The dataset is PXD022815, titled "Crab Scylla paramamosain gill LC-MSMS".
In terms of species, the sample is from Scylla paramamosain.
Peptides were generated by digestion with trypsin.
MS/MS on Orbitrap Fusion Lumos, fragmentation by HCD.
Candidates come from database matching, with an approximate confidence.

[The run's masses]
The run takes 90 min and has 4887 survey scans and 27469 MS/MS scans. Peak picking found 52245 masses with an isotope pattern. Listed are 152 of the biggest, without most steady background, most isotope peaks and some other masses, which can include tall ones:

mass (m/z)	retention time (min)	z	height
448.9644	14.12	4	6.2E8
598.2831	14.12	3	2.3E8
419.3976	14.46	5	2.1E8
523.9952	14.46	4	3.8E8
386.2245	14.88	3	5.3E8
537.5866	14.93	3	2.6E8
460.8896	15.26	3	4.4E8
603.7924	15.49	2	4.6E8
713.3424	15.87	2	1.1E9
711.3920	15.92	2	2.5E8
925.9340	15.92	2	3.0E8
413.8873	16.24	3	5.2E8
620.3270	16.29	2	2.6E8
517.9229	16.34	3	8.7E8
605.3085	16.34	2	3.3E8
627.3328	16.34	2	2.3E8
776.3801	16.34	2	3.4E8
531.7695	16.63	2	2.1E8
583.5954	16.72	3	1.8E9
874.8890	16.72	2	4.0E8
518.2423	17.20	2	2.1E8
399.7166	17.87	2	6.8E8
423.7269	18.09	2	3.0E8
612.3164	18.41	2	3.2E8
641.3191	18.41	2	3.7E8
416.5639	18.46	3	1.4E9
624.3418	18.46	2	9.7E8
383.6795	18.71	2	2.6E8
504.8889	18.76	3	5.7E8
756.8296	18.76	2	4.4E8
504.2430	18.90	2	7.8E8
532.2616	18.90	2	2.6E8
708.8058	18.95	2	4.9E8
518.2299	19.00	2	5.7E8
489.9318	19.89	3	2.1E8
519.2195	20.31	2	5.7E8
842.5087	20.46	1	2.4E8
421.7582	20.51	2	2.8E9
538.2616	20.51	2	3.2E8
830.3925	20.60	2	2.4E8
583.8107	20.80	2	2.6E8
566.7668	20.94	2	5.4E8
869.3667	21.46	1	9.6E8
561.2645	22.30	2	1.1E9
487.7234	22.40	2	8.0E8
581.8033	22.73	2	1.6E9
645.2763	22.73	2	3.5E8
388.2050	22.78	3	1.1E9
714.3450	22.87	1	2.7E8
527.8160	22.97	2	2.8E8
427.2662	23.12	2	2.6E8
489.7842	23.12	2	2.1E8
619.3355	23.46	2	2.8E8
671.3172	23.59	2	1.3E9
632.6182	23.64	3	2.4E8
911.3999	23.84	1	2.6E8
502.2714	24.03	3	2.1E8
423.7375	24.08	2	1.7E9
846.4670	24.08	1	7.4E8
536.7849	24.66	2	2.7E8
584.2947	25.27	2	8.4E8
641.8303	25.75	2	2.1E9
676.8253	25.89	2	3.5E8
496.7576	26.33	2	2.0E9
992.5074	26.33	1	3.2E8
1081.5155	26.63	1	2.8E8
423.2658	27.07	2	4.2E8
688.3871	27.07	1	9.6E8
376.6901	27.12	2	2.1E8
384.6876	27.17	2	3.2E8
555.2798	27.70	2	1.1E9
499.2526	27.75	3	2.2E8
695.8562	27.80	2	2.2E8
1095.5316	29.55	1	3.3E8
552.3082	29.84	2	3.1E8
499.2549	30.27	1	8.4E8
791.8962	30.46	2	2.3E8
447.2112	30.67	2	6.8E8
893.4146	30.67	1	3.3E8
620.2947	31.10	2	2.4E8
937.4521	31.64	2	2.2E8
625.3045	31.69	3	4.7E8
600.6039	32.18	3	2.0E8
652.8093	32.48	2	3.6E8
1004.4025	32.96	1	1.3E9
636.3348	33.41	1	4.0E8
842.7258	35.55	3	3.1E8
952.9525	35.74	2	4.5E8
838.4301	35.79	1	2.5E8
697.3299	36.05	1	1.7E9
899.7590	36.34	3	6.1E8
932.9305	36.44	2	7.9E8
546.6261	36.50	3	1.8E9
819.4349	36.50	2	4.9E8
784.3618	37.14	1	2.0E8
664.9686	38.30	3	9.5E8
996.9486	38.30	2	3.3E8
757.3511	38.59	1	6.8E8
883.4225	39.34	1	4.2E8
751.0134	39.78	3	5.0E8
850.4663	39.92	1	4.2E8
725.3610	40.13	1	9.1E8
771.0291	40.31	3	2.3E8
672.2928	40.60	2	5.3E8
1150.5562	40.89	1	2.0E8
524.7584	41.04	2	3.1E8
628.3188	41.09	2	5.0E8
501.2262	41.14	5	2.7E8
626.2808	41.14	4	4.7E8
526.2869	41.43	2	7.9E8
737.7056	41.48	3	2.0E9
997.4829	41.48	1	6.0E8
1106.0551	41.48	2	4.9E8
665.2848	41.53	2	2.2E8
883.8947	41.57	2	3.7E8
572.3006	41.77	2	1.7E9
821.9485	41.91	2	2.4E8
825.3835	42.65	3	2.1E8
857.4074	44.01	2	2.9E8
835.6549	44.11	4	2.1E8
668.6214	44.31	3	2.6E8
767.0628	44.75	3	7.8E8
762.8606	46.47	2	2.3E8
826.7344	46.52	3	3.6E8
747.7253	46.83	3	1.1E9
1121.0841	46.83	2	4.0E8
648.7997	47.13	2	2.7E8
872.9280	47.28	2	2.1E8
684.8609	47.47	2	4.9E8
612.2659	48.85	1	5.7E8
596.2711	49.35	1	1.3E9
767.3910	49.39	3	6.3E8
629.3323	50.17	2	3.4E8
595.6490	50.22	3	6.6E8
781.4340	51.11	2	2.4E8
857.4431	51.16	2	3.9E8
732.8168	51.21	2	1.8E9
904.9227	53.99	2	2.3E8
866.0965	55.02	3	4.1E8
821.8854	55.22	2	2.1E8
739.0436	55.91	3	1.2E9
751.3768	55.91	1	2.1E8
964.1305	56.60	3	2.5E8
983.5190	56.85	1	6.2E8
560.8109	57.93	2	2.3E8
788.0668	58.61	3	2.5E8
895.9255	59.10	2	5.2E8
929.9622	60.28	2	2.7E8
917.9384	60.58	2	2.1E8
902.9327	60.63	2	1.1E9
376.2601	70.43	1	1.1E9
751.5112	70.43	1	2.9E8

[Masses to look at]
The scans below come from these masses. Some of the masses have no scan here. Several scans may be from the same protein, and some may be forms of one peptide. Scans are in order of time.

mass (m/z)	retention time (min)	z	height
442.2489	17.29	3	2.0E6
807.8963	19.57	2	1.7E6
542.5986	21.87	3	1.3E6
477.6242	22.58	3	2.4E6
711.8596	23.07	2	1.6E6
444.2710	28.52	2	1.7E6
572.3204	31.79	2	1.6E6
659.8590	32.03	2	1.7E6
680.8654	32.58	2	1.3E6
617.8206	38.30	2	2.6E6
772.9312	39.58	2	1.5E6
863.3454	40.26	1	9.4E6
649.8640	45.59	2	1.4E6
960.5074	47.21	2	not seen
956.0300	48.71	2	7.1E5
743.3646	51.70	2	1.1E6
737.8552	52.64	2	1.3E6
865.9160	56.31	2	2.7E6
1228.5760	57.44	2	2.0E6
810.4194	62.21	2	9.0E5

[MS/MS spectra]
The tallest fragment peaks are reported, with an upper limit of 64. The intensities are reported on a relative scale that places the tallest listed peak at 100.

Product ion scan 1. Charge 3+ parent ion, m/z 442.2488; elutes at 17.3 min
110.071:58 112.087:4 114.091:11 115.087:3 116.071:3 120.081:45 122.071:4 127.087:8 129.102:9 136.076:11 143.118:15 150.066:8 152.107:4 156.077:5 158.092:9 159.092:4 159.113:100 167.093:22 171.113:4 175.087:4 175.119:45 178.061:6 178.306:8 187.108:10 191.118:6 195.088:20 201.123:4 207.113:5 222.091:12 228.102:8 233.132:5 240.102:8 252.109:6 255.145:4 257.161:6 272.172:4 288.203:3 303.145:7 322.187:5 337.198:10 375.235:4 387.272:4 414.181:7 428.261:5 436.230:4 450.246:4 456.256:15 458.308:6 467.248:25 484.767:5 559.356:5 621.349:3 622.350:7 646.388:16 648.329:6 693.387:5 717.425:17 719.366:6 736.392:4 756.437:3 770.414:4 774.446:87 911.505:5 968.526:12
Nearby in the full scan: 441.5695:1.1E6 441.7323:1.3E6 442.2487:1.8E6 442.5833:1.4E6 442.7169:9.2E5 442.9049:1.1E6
Leading candidate: SVGIGHGASTALVR [0.99]
Peak assignments:
| m/z | ion |
|---|---|
| 110.071 | imm. H |
| 112.087 | imm. R-NH3 |
| 143.118 | internal GI-CO |
| 158.092 | y1-NH3 |
| 159.113 | a2 |
| 167.093 | internal GH-CO |
| 171.113 | internal GI |
| 175.119 | y1 |
| 187.108 | b2 |
| 195.088 | internal GH |
| 252.109 | internal GHG |
| 257.161 | y2-NH3 |
| 387.272 | y3 |
| 456.256 | y9++ |
| 458.308 | y4 |
| 484.767 | y10++ |
| 559.356 | y5 |
| 646.388 | y6 |
| 717.425 | y7 |
| 756.437 | y8-H2O |
| 774.446 | y8 |
| 911.505 | y9 |
| 968.526 | y10 |

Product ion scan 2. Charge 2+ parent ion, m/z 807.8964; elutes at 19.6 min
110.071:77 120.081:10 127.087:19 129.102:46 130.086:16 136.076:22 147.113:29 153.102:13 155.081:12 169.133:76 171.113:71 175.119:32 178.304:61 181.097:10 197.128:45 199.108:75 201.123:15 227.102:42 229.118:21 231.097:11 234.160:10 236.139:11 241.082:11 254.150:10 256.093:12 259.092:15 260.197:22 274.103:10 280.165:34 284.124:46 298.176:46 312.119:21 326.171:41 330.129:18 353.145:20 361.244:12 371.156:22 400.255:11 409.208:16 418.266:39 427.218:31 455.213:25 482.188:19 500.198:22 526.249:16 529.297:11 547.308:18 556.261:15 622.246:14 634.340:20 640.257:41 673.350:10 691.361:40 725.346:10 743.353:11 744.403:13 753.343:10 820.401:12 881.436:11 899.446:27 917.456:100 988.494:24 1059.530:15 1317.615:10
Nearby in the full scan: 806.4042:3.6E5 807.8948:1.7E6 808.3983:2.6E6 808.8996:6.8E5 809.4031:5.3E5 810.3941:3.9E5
Leading candidate: TPVEEAAPEGSEGTLK [0.99]
Peak assignments:
| m/z | ion |
|---|---|
| 129.102 | y1-H2O |
| 130.086 | y1-NH3 |
| 147.113 | y1 |
| 169.133 | internal PV-CO |
| 171.113 | a2 |
| 181.097 | b2-H2O |
| 197.128 | internal PV |
| 199.108 | b2 |
| 201.123 | internal VE-CO |
| 227.102 | internal PE |
| 229.118 | internal VE |
| 231.097 | internal EE-CO |
| 241.082 | internal EE-H2O |
| 256.093 | internal EGS-H2O |
| 259.092 | internal EE |
| 260.197 | y2 |
| 274.103 | internal EGS |
| 280.165 | b3-H2O |
| 284.124 | internal PEG |
| 298.176 | b3 |
| 312.119 | internal EEA-H2O |
| 326.171 | internal PVE |
| 330.129 | internal EEA |
| 361.244 | y3 |
| 371.156 | internal PEGS |
| 400.255 | y4-H2O |
| 409.208 | b4-H2O |
| 418.266 | y4 |
| 427.218 | b4 |
| 455.213 | internal PVEE |
| 500.198 | internal PEGSE |
| 526.249 | internal PVEEA |
| 529.297 | y5-H2O |
| 547.308 | y5 |
| 556.261 | b5 |
| 634.340 | y6 |
| 673.350 | y7-H2O |
| 691.361 | y7 |
| 820.401 | y8 |
| 899.446 | y9-H2O |
| 917.456 | y9 |
| 988.494 | y10 |
| 1059.530 | y11 |
| 1317.615 | y13 |

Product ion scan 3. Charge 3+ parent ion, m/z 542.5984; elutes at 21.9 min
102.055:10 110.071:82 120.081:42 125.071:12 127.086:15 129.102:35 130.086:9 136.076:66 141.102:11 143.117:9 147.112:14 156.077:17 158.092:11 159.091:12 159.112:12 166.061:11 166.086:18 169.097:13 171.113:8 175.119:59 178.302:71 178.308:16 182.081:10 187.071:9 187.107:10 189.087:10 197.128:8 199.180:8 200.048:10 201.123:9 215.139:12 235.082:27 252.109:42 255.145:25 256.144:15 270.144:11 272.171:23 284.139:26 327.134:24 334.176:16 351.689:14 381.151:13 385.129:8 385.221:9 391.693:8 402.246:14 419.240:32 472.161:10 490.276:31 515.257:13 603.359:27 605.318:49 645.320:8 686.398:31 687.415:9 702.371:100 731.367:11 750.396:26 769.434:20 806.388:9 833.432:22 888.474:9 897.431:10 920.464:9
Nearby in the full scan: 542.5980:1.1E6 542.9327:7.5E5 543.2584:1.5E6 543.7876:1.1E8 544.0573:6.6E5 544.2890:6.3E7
Leading candidate: NHENKDSVPWFPR [0.99]
Peak assignments:
| m/z | ion |
|---|---|
| 102.055 | imm. E |
| 110.071 | imm. H |
| 120.081 | imm. F |
| 158.092 | y1-NH3 |
| 159.091 | imm. W |
| 159.112 | internal SV-CO |
| 169.097 | internal SV-H2O |
| 175.119 | y1 |
| 187.107 | internal SV |
| 197.128 | internal VP |
| 235.082 | b2-NH3 |
| 252.109 | b2 |
| 255.145 | y2-NH3 |
| 256.144 | internal PW-CO |
| 272.171 | y2 |
| 284.139 | internal PW |
| 351.689 | y5++ |
| 381.151 | b3 |
| 419.240 | y3 |
| 605.318 | y4 |
| 702.371 | y5 |
| 888.474 | y7 |

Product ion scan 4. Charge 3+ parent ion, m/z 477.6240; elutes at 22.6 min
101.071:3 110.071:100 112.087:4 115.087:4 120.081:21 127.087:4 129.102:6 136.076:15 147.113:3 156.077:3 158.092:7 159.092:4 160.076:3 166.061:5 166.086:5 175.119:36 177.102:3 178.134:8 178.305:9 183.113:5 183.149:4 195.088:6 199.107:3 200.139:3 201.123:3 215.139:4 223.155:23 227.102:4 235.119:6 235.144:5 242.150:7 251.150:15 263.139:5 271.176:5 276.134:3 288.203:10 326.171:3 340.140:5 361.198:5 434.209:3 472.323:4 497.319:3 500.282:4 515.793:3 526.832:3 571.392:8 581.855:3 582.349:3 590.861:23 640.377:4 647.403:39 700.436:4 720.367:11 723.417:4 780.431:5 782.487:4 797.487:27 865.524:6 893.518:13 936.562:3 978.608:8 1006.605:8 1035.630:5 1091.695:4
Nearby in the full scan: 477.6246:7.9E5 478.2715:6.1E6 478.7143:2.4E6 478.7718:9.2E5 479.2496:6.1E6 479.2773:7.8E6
Leading candidate: HLQVRPEVALIR [0.99]
Peak assignments:
| m/z | ion |
|---|---|
| 101.071 | imm. Q |
| 110.071 | imm. H |
| 112.087 | imm. R-NH3 |
| 158.092 | y1-NH3 |
| 175.119 | y1 |
| 199.107 | internal PE-CO |
| 223.155 | a2 |
| 227.102 | internal PE |
| 242.150 | internal LQ |
| 251.150 | b2 |
| 271.176 | y2-NH3 |
| 288.203 | y2 |
| 326.171 | internal PEV |
| 361.198 | b3-H2O |
| 472.323 | y4 |
| 497.319 | internal LQVR |
| 515.793 | b9++ |
| 526.832 | y9++ |
| 571.392 | y5 |
| 581.855 | y10-H2O++ |
| 582.349 | y10-NH3++ |
| 590.861 | y10++ |
| 647.403 | y11++ |
| 700.436 | y6 |
| 797.487 | y7 |
| 936.562 | y8-NH3 |
| 1035.630 | y9-NH3 |

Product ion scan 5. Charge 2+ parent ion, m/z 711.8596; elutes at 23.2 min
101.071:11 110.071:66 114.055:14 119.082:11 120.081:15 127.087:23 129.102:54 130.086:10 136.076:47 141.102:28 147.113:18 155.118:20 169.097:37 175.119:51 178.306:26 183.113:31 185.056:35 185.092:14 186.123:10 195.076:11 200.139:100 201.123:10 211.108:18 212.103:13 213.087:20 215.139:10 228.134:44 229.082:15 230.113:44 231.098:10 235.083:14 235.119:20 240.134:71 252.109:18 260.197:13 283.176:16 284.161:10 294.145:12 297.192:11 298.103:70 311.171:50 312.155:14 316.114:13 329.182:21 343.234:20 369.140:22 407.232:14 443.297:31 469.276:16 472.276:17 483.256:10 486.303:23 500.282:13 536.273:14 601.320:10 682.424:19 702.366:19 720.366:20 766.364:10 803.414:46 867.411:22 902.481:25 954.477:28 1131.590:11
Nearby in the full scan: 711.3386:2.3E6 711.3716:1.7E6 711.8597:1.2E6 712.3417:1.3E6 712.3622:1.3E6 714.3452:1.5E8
Leading candidate: NLTQVTTEEM(ox)LK [0.99]
Peak assignments:
| m/z | ion |
|---|---|
| 101.071 | imm. Q |
| 129.102 | y1-H2O |
| 130.086 | y1-NH3 |
| 147.113 | y1 |
| 200.139 | a2 |
| 211.108 | b2-NH3 |
| 228.134 | b2 |
| 260.197 | y2 |
| 311.171 | b3-H2O |
| 312.155 | b3-NH3 |
| 329.182 | b3 |
| 343.234 | y3-CH4SO |
| 407.232 | y3 |
| 472.276 | y4-CH4SO |
| 536.273 | y4 |
| 601.320 | y5-CH4SO |
| 702.366 | y6-CH4SO |
| 766.364 | y6 |
| 803.414 | y7-CH4SO |
| 867.411 | y7 |
| 902.481 | y8-CH4SO |
| 1131.590 | y10-CH4SO |

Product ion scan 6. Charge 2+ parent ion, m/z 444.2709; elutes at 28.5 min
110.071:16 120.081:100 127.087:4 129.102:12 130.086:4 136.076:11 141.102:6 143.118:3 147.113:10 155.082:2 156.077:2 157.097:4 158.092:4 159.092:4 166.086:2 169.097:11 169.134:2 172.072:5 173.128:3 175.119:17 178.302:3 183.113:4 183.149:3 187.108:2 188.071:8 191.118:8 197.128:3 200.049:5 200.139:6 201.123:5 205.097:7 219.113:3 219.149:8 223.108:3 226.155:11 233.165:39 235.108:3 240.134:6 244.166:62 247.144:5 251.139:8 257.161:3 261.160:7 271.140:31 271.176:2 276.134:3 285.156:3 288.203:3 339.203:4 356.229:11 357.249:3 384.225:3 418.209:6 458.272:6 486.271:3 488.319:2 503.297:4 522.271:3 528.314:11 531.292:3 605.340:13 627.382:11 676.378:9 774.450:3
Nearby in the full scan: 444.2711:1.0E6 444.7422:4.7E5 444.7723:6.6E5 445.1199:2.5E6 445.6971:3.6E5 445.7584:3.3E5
Leading candidate: LFVGNIPK [0.99]
Peak assignments:
| m/z | ion |
|---|---|
| 120.081 | imm. F |
| 129.102 | y1-H2O |
| 130.086 | y1-NH3 |
| 147.113 | y1 |
| 157.097 | internal VG |
| 172.072 | internal GN |
| 219.149 | internal FV-CO |
| 226.155 | y2-H2O |
| 233.165 | a2 |
| 244.166 | y2 |
| 247.144 | internal FV |
| 261.160 | b2 |
| 271.140 | internal VGN |
| 285.156 | internal GNI |
| 357.249 | y3 |
| 384.225 | internal VGNI |
| 418.209 | internal FVGN |
| 503.297 | a5 |
| 528.314 | y5 |
| 531.292 | b5 |
| 627.382 | y6 |
| 774.450 | y7 |

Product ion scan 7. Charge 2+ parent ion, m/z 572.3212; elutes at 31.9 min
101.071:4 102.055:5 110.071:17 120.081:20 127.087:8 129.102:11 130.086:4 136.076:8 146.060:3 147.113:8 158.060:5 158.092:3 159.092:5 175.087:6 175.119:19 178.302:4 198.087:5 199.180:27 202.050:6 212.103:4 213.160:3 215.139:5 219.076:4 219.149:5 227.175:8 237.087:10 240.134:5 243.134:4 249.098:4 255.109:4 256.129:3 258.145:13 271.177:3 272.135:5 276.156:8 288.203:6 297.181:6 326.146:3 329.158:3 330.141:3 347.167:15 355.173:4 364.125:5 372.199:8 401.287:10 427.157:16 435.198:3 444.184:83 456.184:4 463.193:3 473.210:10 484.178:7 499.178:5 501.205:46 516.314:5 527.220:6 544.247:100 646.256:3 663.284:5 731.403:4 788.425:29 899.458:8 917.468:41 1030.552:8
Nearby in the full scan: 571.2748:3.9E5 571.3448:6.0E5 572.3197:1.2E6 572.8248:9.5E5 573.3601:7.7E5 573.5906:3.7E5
Leading candidate: LLEGSQDILR [0.99]
Peak assignments:
| m/z | ion |
|---|---|
| 101.071 | imm. Q |
| 102.055 | imm. E |
| 158.092 | y1-NH3 |
| 175.119 | y1 |
| 199.180 | a2 |
| 227.175 | b2 |
| 271.177 | y2-NH3 |
| 288.203 | y2 |
| 401.287 | y3 |
| 516.314 | y4 |
| 731.403 | y6 |
| 788.425 | y7 |
| 899.458 | y8-H2O |
| 917.468 | y8 |
| 1030.552 | y9 |

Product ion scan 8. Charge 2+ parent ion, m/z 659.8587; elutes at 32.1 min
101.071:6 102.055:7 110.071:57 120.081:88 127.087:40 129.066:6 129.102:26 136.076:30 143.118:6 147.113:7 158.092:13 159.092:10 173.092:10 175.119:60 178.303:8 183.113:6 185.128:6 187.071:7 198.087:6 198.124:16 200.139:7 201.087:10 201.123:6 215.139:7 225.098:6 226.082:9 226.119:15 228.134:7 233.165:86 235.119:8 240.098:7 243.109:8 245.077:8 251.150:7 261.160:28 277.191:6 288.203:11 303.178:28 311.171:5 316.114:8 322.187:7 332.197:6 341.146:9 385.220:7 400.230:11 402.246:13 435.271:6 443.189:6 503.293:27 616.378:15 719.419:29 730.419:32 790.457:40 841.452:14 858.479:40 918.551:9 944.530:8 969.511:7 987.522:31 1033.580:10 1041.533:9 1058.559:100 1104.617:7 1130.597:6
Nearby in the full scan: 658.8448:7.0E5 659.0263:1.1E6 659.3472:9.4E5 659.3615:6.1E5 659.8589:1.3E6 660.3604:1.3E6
Leading candidate: FIAEQNITNLR [0.99]
Peak assignments:
| m/z | ion |
|---|---|
| 101.071 | imm. Q |
| 102.055 | imm. E |
| 120.081 | imm. F |
| 158.092 | y1-NH3 |
| 173.092 | internal AE-CO |
| 175.119 | y1 |
| 185.128 | internal IA |
| 200.139 | internal NI-CO |
| 201.087 | internal AE |
| 215.139 | internal IT |
| 228.134 | internal NI |
| 233.165 | a2 |
| 243.109 | internal QN |
| 261.160 | b2 |
| 288.203 | y2 |
| 332.197 | b3 |
| 385.220 | y3-NH3 |
| 402.246 | y3 |
| 443.189 | internal AEQN |
| 503.293 | y4 |
| 616.378 | y5 |
| 730.419 | y6 |
| 841.452 | y7-NH3 |
| 858.479 | y7 |
| 969.511 | y8-H2O |
| 987.522 | y8 |
| 1041.533 | y9-NH3 |
| 1058.559 | y9 |

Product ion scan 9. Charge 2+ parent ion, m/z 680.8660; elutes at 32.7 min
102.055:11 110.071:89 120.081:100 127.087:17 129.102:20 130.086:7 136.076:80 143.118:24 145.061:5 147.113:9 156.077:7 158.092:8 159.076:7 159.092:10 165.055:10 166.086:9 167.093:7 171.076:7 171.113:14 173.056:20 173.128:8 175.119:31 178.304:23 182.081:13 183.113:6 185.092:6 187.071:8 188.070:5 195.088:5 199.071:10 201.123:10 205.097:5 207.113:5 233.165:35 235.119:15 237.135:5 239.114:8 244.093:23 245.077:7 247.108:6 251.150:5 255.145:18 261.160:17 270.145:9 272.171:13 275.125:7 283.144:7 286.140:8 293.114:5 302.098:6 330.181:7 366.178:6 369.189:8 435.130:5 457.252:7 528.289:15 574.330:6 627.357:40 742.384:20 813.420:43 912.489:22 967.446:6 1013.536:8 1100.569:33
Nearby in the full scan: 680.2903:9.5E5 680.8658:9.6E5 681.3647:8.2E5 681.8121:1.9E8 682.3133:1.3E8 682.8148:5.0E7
Leading candidate: FLSTVADVAANPR [0.99]
Peak assignments:
| m/z | ion |
|---|---|
| 120.081 | imm. F |
| 143.118 | internal VA-CO |
| 158.092 | y1-NH3 |
| 159.076 | internal AD-CO |
| 171.113 | internal VA |
| 173.128 | internal LS-CO |
| 175.119 | y1 |
| 183.113 | internal LS-H2O |
| 187.071 | internal AD |
| 201.123 | internal LS |
| 233.165 | a2 |
| 255.145 | y2-NH3 |
| 261.160 | b2 |
| 272.171 | y2 |
| 286.140 | internal VAD |
| 330.181 | b3-H2O |
| 369.189 | y3-NH3 |
| 457.252 | y4 |
| 528.289 | y5 |
| 627.357 | y6 |
| 742.384 | y7 |
| 813.420 | y8 |
| 912.489 | y9 |
| 1013.536 | y10 |
| 1100.569 | y11 |

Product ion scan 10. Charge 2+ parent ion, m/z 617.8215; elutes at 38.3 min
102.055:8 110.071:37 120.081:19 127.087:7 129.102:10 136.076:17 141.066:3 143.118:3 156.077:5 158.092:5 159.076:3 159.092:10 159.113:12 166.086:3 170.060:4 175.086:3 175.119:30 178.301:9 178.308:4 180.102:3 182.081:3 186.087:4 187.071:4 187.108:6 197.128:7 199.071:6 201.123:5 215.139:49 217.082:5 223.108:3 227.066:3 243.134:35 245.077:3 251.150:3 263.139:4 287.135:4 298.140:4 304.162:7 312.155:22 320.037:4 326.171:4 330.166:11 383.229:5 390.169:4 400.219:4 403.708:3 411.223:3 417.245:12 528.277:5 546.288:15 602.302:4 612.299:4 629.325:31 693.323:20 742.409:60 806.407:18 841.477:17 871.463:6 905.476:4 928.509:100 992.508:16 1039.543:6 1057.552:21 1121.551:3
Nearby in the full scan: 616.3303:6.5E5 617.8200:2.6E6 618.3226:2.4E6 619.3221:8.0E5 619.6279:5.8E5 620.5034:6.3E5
Leading candidate: LESVIM(ox)ELER [0.99]
Peak assignments:
| m/z | ion |
|---|---|
| 102.055 | imm. E |
| 158.092 | y1-NH3 |
| 175.119 | y1 |
| 215.139 | a2 |
| 243.134 | b2 |
| 287.135 | y2-NH3 |
| 304.162 | y2 |
| 312.155 | b3-H2O |
| 330.166 | b3 |
| 390.169 | internal IM(ox)E |
| 400.219 | y3-NH3 |
| 403.708 | y6++ |
| 411.223 | b4-H2O |
| 417.245 | y3 |
| 528.277 | y4-H2O |
| 546.288 | y4 |
| 629.325 | y5-CH4SO |
| 693.323 | y5 |
| 742.409 | y6-CH4SO |
| 806.407 | y6 |
| 841.477 | y7-CH4SO |
| 905.476 | y7 |
| 928.509 | y8-CH4SO |
| 992.508 | y8 |
| 1057.552 | y9-CH4SO |
| 1121.551 | y9 |

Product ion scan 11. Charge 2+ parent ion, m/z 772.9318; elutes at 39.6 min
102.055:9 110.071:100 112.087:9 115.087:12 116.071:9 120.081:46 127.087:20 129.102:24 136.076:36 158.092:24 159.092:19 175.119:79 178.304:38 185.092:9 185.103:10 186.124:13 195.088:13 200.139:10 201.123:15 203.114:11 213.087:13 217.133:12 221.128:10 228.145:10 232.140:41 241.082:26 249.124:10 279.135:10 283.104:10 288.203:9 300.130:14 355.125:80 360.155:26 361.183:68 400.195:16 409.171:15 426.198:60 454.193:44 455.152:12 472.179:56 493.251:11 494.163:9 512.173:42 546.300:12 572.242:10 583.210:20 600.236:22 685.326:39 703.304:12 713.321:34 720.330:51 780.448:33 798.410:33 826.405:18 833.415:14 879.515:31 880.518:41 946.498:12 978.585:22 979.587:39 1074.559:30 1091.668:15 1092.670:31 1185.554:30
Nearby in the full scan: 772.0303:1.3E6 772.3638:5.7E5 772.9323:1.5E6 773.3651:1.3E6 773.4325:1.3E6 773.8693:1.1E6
Leading candidate: (pyro)-QENVLVVGHQAVLR [0.99]
Peak assignments:
| m/z | ion |
|---|---|
| 102.055 | imm. E |
| 110.071 | imm. H |
| 112.087 | imm. R-NH3 |
| 158.092 | y1-NH3 |
| 175.119 | y1 |
| 213.087 | a2 |
| 241.082 | b2 |
| 288.203 | y2 |
| 355.125 | b3 |
| 426.198 | a4 |
| 454.193 | b4 |
| 780.448 | y7 |
| 879.515 | y8 |
| 978.585 | y9 |
| 1091.668 | y10 |

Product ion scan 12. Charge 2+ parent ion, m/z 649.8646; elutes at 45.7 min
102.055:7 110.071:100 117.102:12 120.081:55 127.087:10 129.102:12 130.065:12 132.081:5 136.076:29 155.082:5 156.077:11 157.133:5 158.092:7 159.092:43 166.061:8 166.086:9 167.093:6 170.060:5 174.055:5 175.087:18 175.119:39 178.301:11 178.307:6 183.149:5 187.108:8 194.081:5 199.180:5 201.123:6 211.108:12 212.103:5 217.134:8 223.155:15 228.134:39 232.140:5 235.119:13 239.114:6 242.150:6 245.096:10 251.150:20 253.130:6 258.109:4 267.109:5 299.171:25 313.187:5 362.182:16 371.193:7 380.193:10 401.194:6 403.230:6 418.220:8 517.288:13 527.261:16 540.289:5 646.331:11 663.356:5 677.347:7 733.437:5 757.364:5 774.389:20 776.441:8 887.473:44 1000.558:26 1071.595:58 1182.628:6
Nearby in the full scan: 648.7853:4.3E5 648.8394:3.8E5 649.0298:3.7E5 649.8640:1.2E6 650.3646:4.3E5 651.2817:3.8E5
Leading candidate: VQAILQEVWGR [0.99]
Peak assignments:
| m/z | ion |
|---|---|
| 102.055 | imm. E |
| 158.092 | y1-NH3 |
| 159.092 | imm. W |
| 175.119 | y1 |
| 211.108 | b2-NH3 |
| 228.134 | b2 |
| 232.140 | y2 |
| 242.150 | internal LQ |
| 258.109 | internal QE |
| 299.171 | b3 |
| 313.187 | internal QAI |
| 371.193 | internal LQE |
| 401.194 | y3-NH3 |
| 418.220 | y3 |
| 517.288 | y4 |
| 646.331 | y5 |
| 757.364 | y6-NH3 |
| 774.389 | y6 |
| 887.473 | y7 |
| 1000.558 | y8 |
| 1071.595 | y9 |
| 1182.628 | y10-NH3 |

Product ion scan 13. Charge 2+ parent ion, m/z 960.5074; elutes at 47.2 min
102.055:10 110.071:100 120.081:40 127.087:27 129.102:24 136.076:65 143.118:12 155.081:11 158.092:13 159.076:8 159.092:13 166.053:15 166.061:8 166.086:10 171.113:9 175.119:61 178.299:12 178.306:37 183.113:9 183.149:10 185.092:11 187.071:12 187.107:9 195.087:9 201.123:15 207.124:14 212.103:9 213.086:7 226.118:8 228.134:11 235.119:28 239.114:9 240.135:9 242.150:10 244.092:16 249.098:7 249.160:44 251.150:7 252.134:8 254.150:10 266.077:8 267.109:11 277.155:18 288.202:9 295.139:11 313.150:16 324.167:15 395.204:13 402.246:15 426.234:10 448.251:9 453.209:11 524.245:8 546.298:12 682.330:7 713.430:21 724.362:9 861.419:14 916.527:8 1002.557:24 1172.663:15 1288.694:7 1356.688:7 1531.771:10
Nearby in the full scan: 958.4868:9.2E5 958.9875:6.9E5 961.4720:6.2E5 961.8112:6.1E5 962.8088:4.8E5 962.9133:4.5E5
Leading candidate: IYLGGEDGLSTTPSQIIR [0.90]
Peak assignments:
| m/z | ion |
|---|---|
| 102.055 | imm. E |
| 136.076 | imm. Y |
| 158.092 | y1-NH3 |
| 175.119 | y1 |
| 228.134 | internal LGG |
| 244.092 | internal GGE |
| 249.160 | a2 |
| 277.155 | b2 |
| 288.202 | y2 |
| 295.139 | internal PSQ-H2O |
| 313.150 | internal PSQ |
| 426.234 | internal PSQI |
| 713.430 | y6 |
| 1002.557 | y9 |
| 1172.663 | y11 |

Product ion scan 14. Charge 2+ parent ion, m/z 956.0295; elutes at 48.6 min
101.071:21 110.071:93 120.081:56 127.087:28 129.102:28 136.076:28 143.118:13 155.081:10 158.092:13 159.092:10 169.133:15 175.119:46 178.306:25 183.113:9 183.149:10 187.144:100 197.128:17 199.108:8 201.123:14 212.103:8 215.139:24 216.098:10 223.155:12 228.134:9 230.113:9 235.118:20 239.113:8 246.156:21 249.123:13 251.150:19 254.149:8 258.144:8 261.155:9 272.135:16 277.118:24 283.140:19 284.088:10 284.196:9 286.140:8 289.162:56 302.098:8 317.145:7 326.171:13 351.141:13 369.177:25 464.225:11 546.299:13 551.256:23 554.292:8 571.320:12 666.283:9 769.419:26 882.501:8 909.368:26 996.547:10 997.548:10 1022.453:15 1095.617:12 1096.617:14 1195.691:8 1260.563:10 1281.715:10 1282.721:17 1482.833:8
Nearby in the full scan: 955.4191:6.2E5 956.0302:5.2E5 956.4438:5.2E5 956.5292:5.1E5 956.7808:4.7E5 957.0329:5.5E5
Leading candidate: ITSGASLSVVNLPTPVEAR [0.99]
Peak assignments:
| m/z | ion |
|---|---|
| 158.092 | y1-NH3 |
| 175.119 | y1 |
| 187.144 | a2 |
| 197.128 | b2-H2O |
| 215.139 | b2 |
| 216.098 | internal SGA |
| 246.156 | y2 |
| 317.145 | internal TSGA |
| 326.171 | internal PVE |
| 554.292 | y5-NH3 |
| 571.320 | y5 |
| 769.419 | y7 |
| 882.501 | y8 |
| 996.547 | y9 |
| 997.548 | y9 isotope |
| 1095.617 | y10 |
| 1096.617 | y10 isotope |
| 1281.715 | y12 |

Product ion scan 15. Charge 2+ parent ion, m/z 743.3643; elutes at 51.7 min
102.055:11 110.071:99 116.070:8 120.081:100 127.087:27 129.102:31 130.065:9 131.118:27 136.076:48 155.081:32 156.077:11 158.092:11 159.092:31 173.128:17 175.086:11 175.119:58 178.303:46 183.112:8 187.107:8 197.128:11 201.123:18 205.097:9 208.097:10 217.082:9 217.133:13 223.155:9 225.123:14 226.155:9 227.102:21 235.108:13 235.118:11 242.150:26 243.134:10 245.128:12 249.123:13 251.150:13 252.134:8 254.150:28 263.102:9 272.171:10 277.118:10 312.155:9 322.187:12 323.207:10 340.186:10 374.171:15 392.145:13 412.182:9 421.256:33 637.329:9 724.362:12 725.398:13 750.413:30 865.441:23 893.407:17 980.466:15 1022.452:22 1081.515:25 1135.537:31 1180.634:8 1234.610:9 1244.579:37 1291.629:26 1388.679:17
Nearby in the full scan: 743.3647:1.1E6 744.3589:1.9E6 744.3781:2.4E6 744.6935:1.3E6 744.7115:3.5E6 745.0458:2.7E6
Leading candidate: LQYTDDLTDVFR [0.99]
Peak assignments:
| m/z | ion |
|---|---|
| 120.081 | imm. F |
| 136.076 | imm. Y |
| 158.092 | y1-NH3 |
| 175.119 | y1 |
| 225.123 | b2-NH3 |
| 242.150 | b2 |
| 322.187 | y2 |
| 421.256 | y3 |
| 637.329 | y5 |
| 750.413 | y6 |
| 865.441 | y7 |
| 980.466 | y8 |
| 1081.515 | y9 |
| 1244.579 | y10 |

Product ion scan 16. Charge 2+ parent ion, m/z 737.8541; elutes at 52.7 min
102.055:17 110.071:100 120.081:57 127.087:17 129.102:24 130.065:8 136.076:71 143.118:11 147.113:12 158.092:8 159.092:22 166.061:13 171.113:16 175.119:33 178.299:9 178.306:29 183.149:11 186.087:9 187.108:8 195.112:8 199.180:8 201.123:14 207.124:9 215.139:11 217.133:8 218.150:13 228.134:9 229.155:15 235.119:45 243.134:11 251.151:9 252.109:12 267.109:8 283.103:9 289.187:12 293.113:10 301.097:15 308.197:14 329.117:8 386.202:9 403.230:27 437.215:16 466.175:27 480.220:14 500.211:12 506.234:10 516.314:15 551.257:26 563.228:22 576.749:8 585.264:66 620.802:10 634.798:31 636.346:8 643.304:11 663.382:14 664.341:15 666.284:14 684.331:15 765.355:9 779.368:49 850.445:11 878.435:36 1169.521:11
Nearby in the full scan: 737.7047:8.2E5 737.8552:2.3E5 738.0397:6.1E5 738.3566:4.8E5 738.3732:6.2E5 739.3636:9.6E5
Leading candidate: unidentified

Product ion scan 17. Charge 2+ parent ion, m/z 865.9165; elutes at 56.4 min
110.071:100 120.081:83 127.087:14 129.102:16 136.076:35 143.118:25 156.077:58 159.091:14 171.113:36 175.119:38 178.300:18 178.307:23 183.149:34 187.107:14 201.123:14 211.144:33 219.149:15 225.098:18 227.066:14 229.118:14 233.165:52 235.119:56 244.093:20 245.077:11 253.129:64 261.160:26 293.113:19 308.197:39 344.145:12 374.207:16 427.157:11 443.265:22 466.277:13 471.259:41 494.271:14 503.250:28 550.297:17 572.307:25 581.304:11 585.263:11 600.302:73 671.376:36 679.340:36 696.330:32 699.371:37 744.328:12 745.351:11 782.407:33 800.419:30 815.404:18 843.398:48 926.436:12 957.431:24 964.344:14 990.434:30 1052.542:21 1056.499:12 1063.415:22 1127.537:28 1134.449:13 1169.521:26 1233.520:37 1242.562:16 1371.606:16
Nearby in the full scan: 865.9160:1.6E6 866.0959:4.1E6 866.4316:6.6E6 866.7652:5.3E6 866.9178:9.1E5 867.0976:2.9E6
Leading candidate: IFVEDAVYDEFVER [0.99]
Peak assignments:
| m/z | ion |
|---|---|
| 120.081 | imm. F |
| 136.076 | imm. Y |
| 175.119 | y1 |
| 233.165 | a2 |
| 261.160 | b2 |
| 344.145 | internal VED |
| 471.259 | b4-H2O |
| 550.297 | y4 |
| 679.340 | y5 |
| 957.431 | y7 |
| 1056.499 | y8 |
| 1127.537 | y9 |
| 1242.562 | y10 |
| 1371.606 | y11 |

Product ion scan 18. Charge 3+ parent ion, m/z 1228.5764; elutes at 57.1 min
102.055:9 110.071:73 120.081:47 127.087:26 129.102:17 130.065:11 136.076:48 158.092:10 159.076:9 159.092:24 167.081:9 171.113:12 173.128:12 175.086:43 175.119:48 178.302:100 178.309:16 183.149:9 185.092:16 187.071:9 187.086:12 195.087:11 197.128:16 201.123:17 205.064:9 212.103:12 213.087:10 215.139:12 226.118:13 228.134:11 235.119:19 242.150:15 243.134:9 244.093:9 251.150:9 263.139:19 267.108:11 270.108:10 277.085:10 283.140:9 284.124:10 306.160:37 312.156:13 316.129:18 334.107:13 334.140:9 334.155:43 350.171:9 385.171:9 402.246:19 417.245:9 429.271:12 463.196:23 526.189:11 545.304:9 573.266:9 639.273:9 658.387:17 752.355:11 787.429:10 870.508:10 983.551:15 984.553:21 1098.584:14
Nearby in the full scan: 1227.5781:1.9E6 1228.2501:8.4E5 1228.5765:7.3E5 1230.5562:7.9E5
Leading candidate: no reliable match

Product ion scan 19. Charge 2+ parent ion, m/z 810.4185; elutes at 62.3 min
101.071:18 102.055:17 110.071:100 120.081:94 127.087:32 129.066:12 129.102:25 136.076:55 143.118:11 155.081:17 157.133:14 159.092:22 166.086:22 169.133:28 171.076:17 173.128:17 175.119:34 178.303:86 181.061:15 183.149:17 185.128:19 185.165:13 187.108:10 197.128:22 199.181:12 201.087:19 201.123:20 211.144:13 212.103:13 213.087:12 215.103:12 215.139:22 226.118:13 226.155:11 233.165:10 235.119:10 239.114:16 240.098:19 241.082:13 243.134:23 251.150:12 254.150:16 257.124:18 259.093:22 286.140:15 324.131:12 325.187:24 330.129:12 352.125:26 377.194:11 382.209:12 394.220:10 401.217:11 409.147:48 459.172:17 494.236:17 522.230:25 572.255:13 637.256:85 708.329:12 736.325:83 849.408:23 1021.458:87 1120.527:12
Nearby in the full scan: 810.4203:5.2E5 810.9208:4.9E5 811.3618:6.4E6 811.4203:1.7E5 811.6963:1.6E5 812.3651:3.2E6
Leading candidate: IAEEEIFGPVQQIF [0.30]; else something else [0.70]
Peak assignments:
| m/z | ion |
|---|---|
| 101.071 | imm. Q |
| 102.055 | imm. E |
| 120.081 | imm. F |
| 157.133 | a2 |
| 166.086 | y1 |
| 185.128 | b2 |
| 572.255 | b5 |

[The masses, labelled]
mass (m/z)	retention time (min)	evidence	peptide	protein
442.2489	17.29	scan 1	SVGIGHGASTALVR	Uncharacterized protein (A0AAW0SRS4)
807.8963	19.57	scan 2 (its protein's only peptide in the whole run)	TPVEEAAPEGSEGTLK	FZ domain-containing protein (A0AAW0U9H5) (rests on one peptide)
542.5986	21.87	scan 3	NHENKDSVPWFPR	phenylalanine 4-monooxygenase (A0AAW0UQW6)
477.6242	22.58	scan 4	HLQVRPEVALIR	Uncharacterized protein (A0AAW0V0L1)
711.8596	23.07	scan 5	NLTQVTTEEM(ox)LK	RRM domain-containing protein (A0AAW0UPR3)
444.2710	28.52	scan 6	LFVGNIPK	RRM domain-containing protein (A0AAW0UPR3)
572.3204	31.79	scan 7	LLEGSQDILR	Integrin alpha-2 domain-containing protein (A0AAW0TUQ6)
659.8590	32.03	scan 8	FIAEQNITNLR	6-phosphofructo-2-kinase domain-containing protein (A0AAW0UBQ6)
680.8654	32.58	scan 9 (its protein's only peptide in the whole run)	FLSTVADVAANPR	GPR158/179 extracellular domain-containing protein (A0AAW0TT73) (rests on one peptide)
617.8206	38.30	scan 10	LESVIM(ox)ELER	6-phosphofructo-2-kinase domain-containing protein (A0AAW0UBQ6)
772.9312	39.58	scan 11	(pyro)-QENVLVVGHQAVLR	6-phosphofructo-2-kinase domain-containing protein (A0AAW0UBQ6)
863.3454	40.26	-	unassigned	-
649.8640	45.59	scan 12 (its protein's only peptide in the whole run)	VQAILQEVWGR	Hypoxia up-regulated protein 1 (A0AAW0SVQ2) (rests on one peptide)
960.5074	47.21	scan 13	IYLGGEDGLSTTPSQIIR	Integrin alpha-2 domain-containing protein (A0AAW0TUQ6)
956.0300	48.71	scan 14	ITSGASLSVVNLPTPVEAR	Uncharacterized protein (A0AAW0V0L1)
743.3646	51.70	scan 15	LQYTDDLTDVFR	Uncharacterized protein (A0AAW0V0L1)
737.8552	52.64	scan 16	unassigned	-
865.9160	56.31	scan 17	IFVEDAVYDEFVER	aldehyde dehydrogenase (NAD(+)) (A0AAW0SVM7)
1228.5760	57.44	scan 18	unassigned	-
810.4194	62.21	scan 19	IAEEEIFGPVQQIF (only a guess)	aldehyde dehydrogenase (NAD(+)) (A0AAW0SVM7), if the peptide is right

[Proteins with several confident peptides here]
- Scans 4, 14 and 15: 3 peptides of Uncharacterized protein (O3P69_007592, A0AAW0V0L1). These scans cover residues 908-919, 933-951 and 1591-1602 of its 1654 residues.
- Scans 5 and 6: 2 peptides of RRM domain-containing protein (O3P69_001046, A0AAW0UPR3). These scans cover residues 300-307 and 399-410 of its 682 residues.
- Scans 7 and 13: 2 peptides of Integrin alpha-2 domain-containing protein (O3P69_010183, A0AAW0TUQ6). These scans cover residues 432-449 and 604-613 of its 1758 residues.
- Scans 8, 10 and 11: 3 peptides of 6-phosphofructo-2-kinase domain-containing protein (O3P69_005362, A0AAW0UBQ6). These scans cover residues 141-151 and 226-249 of its 322 residues.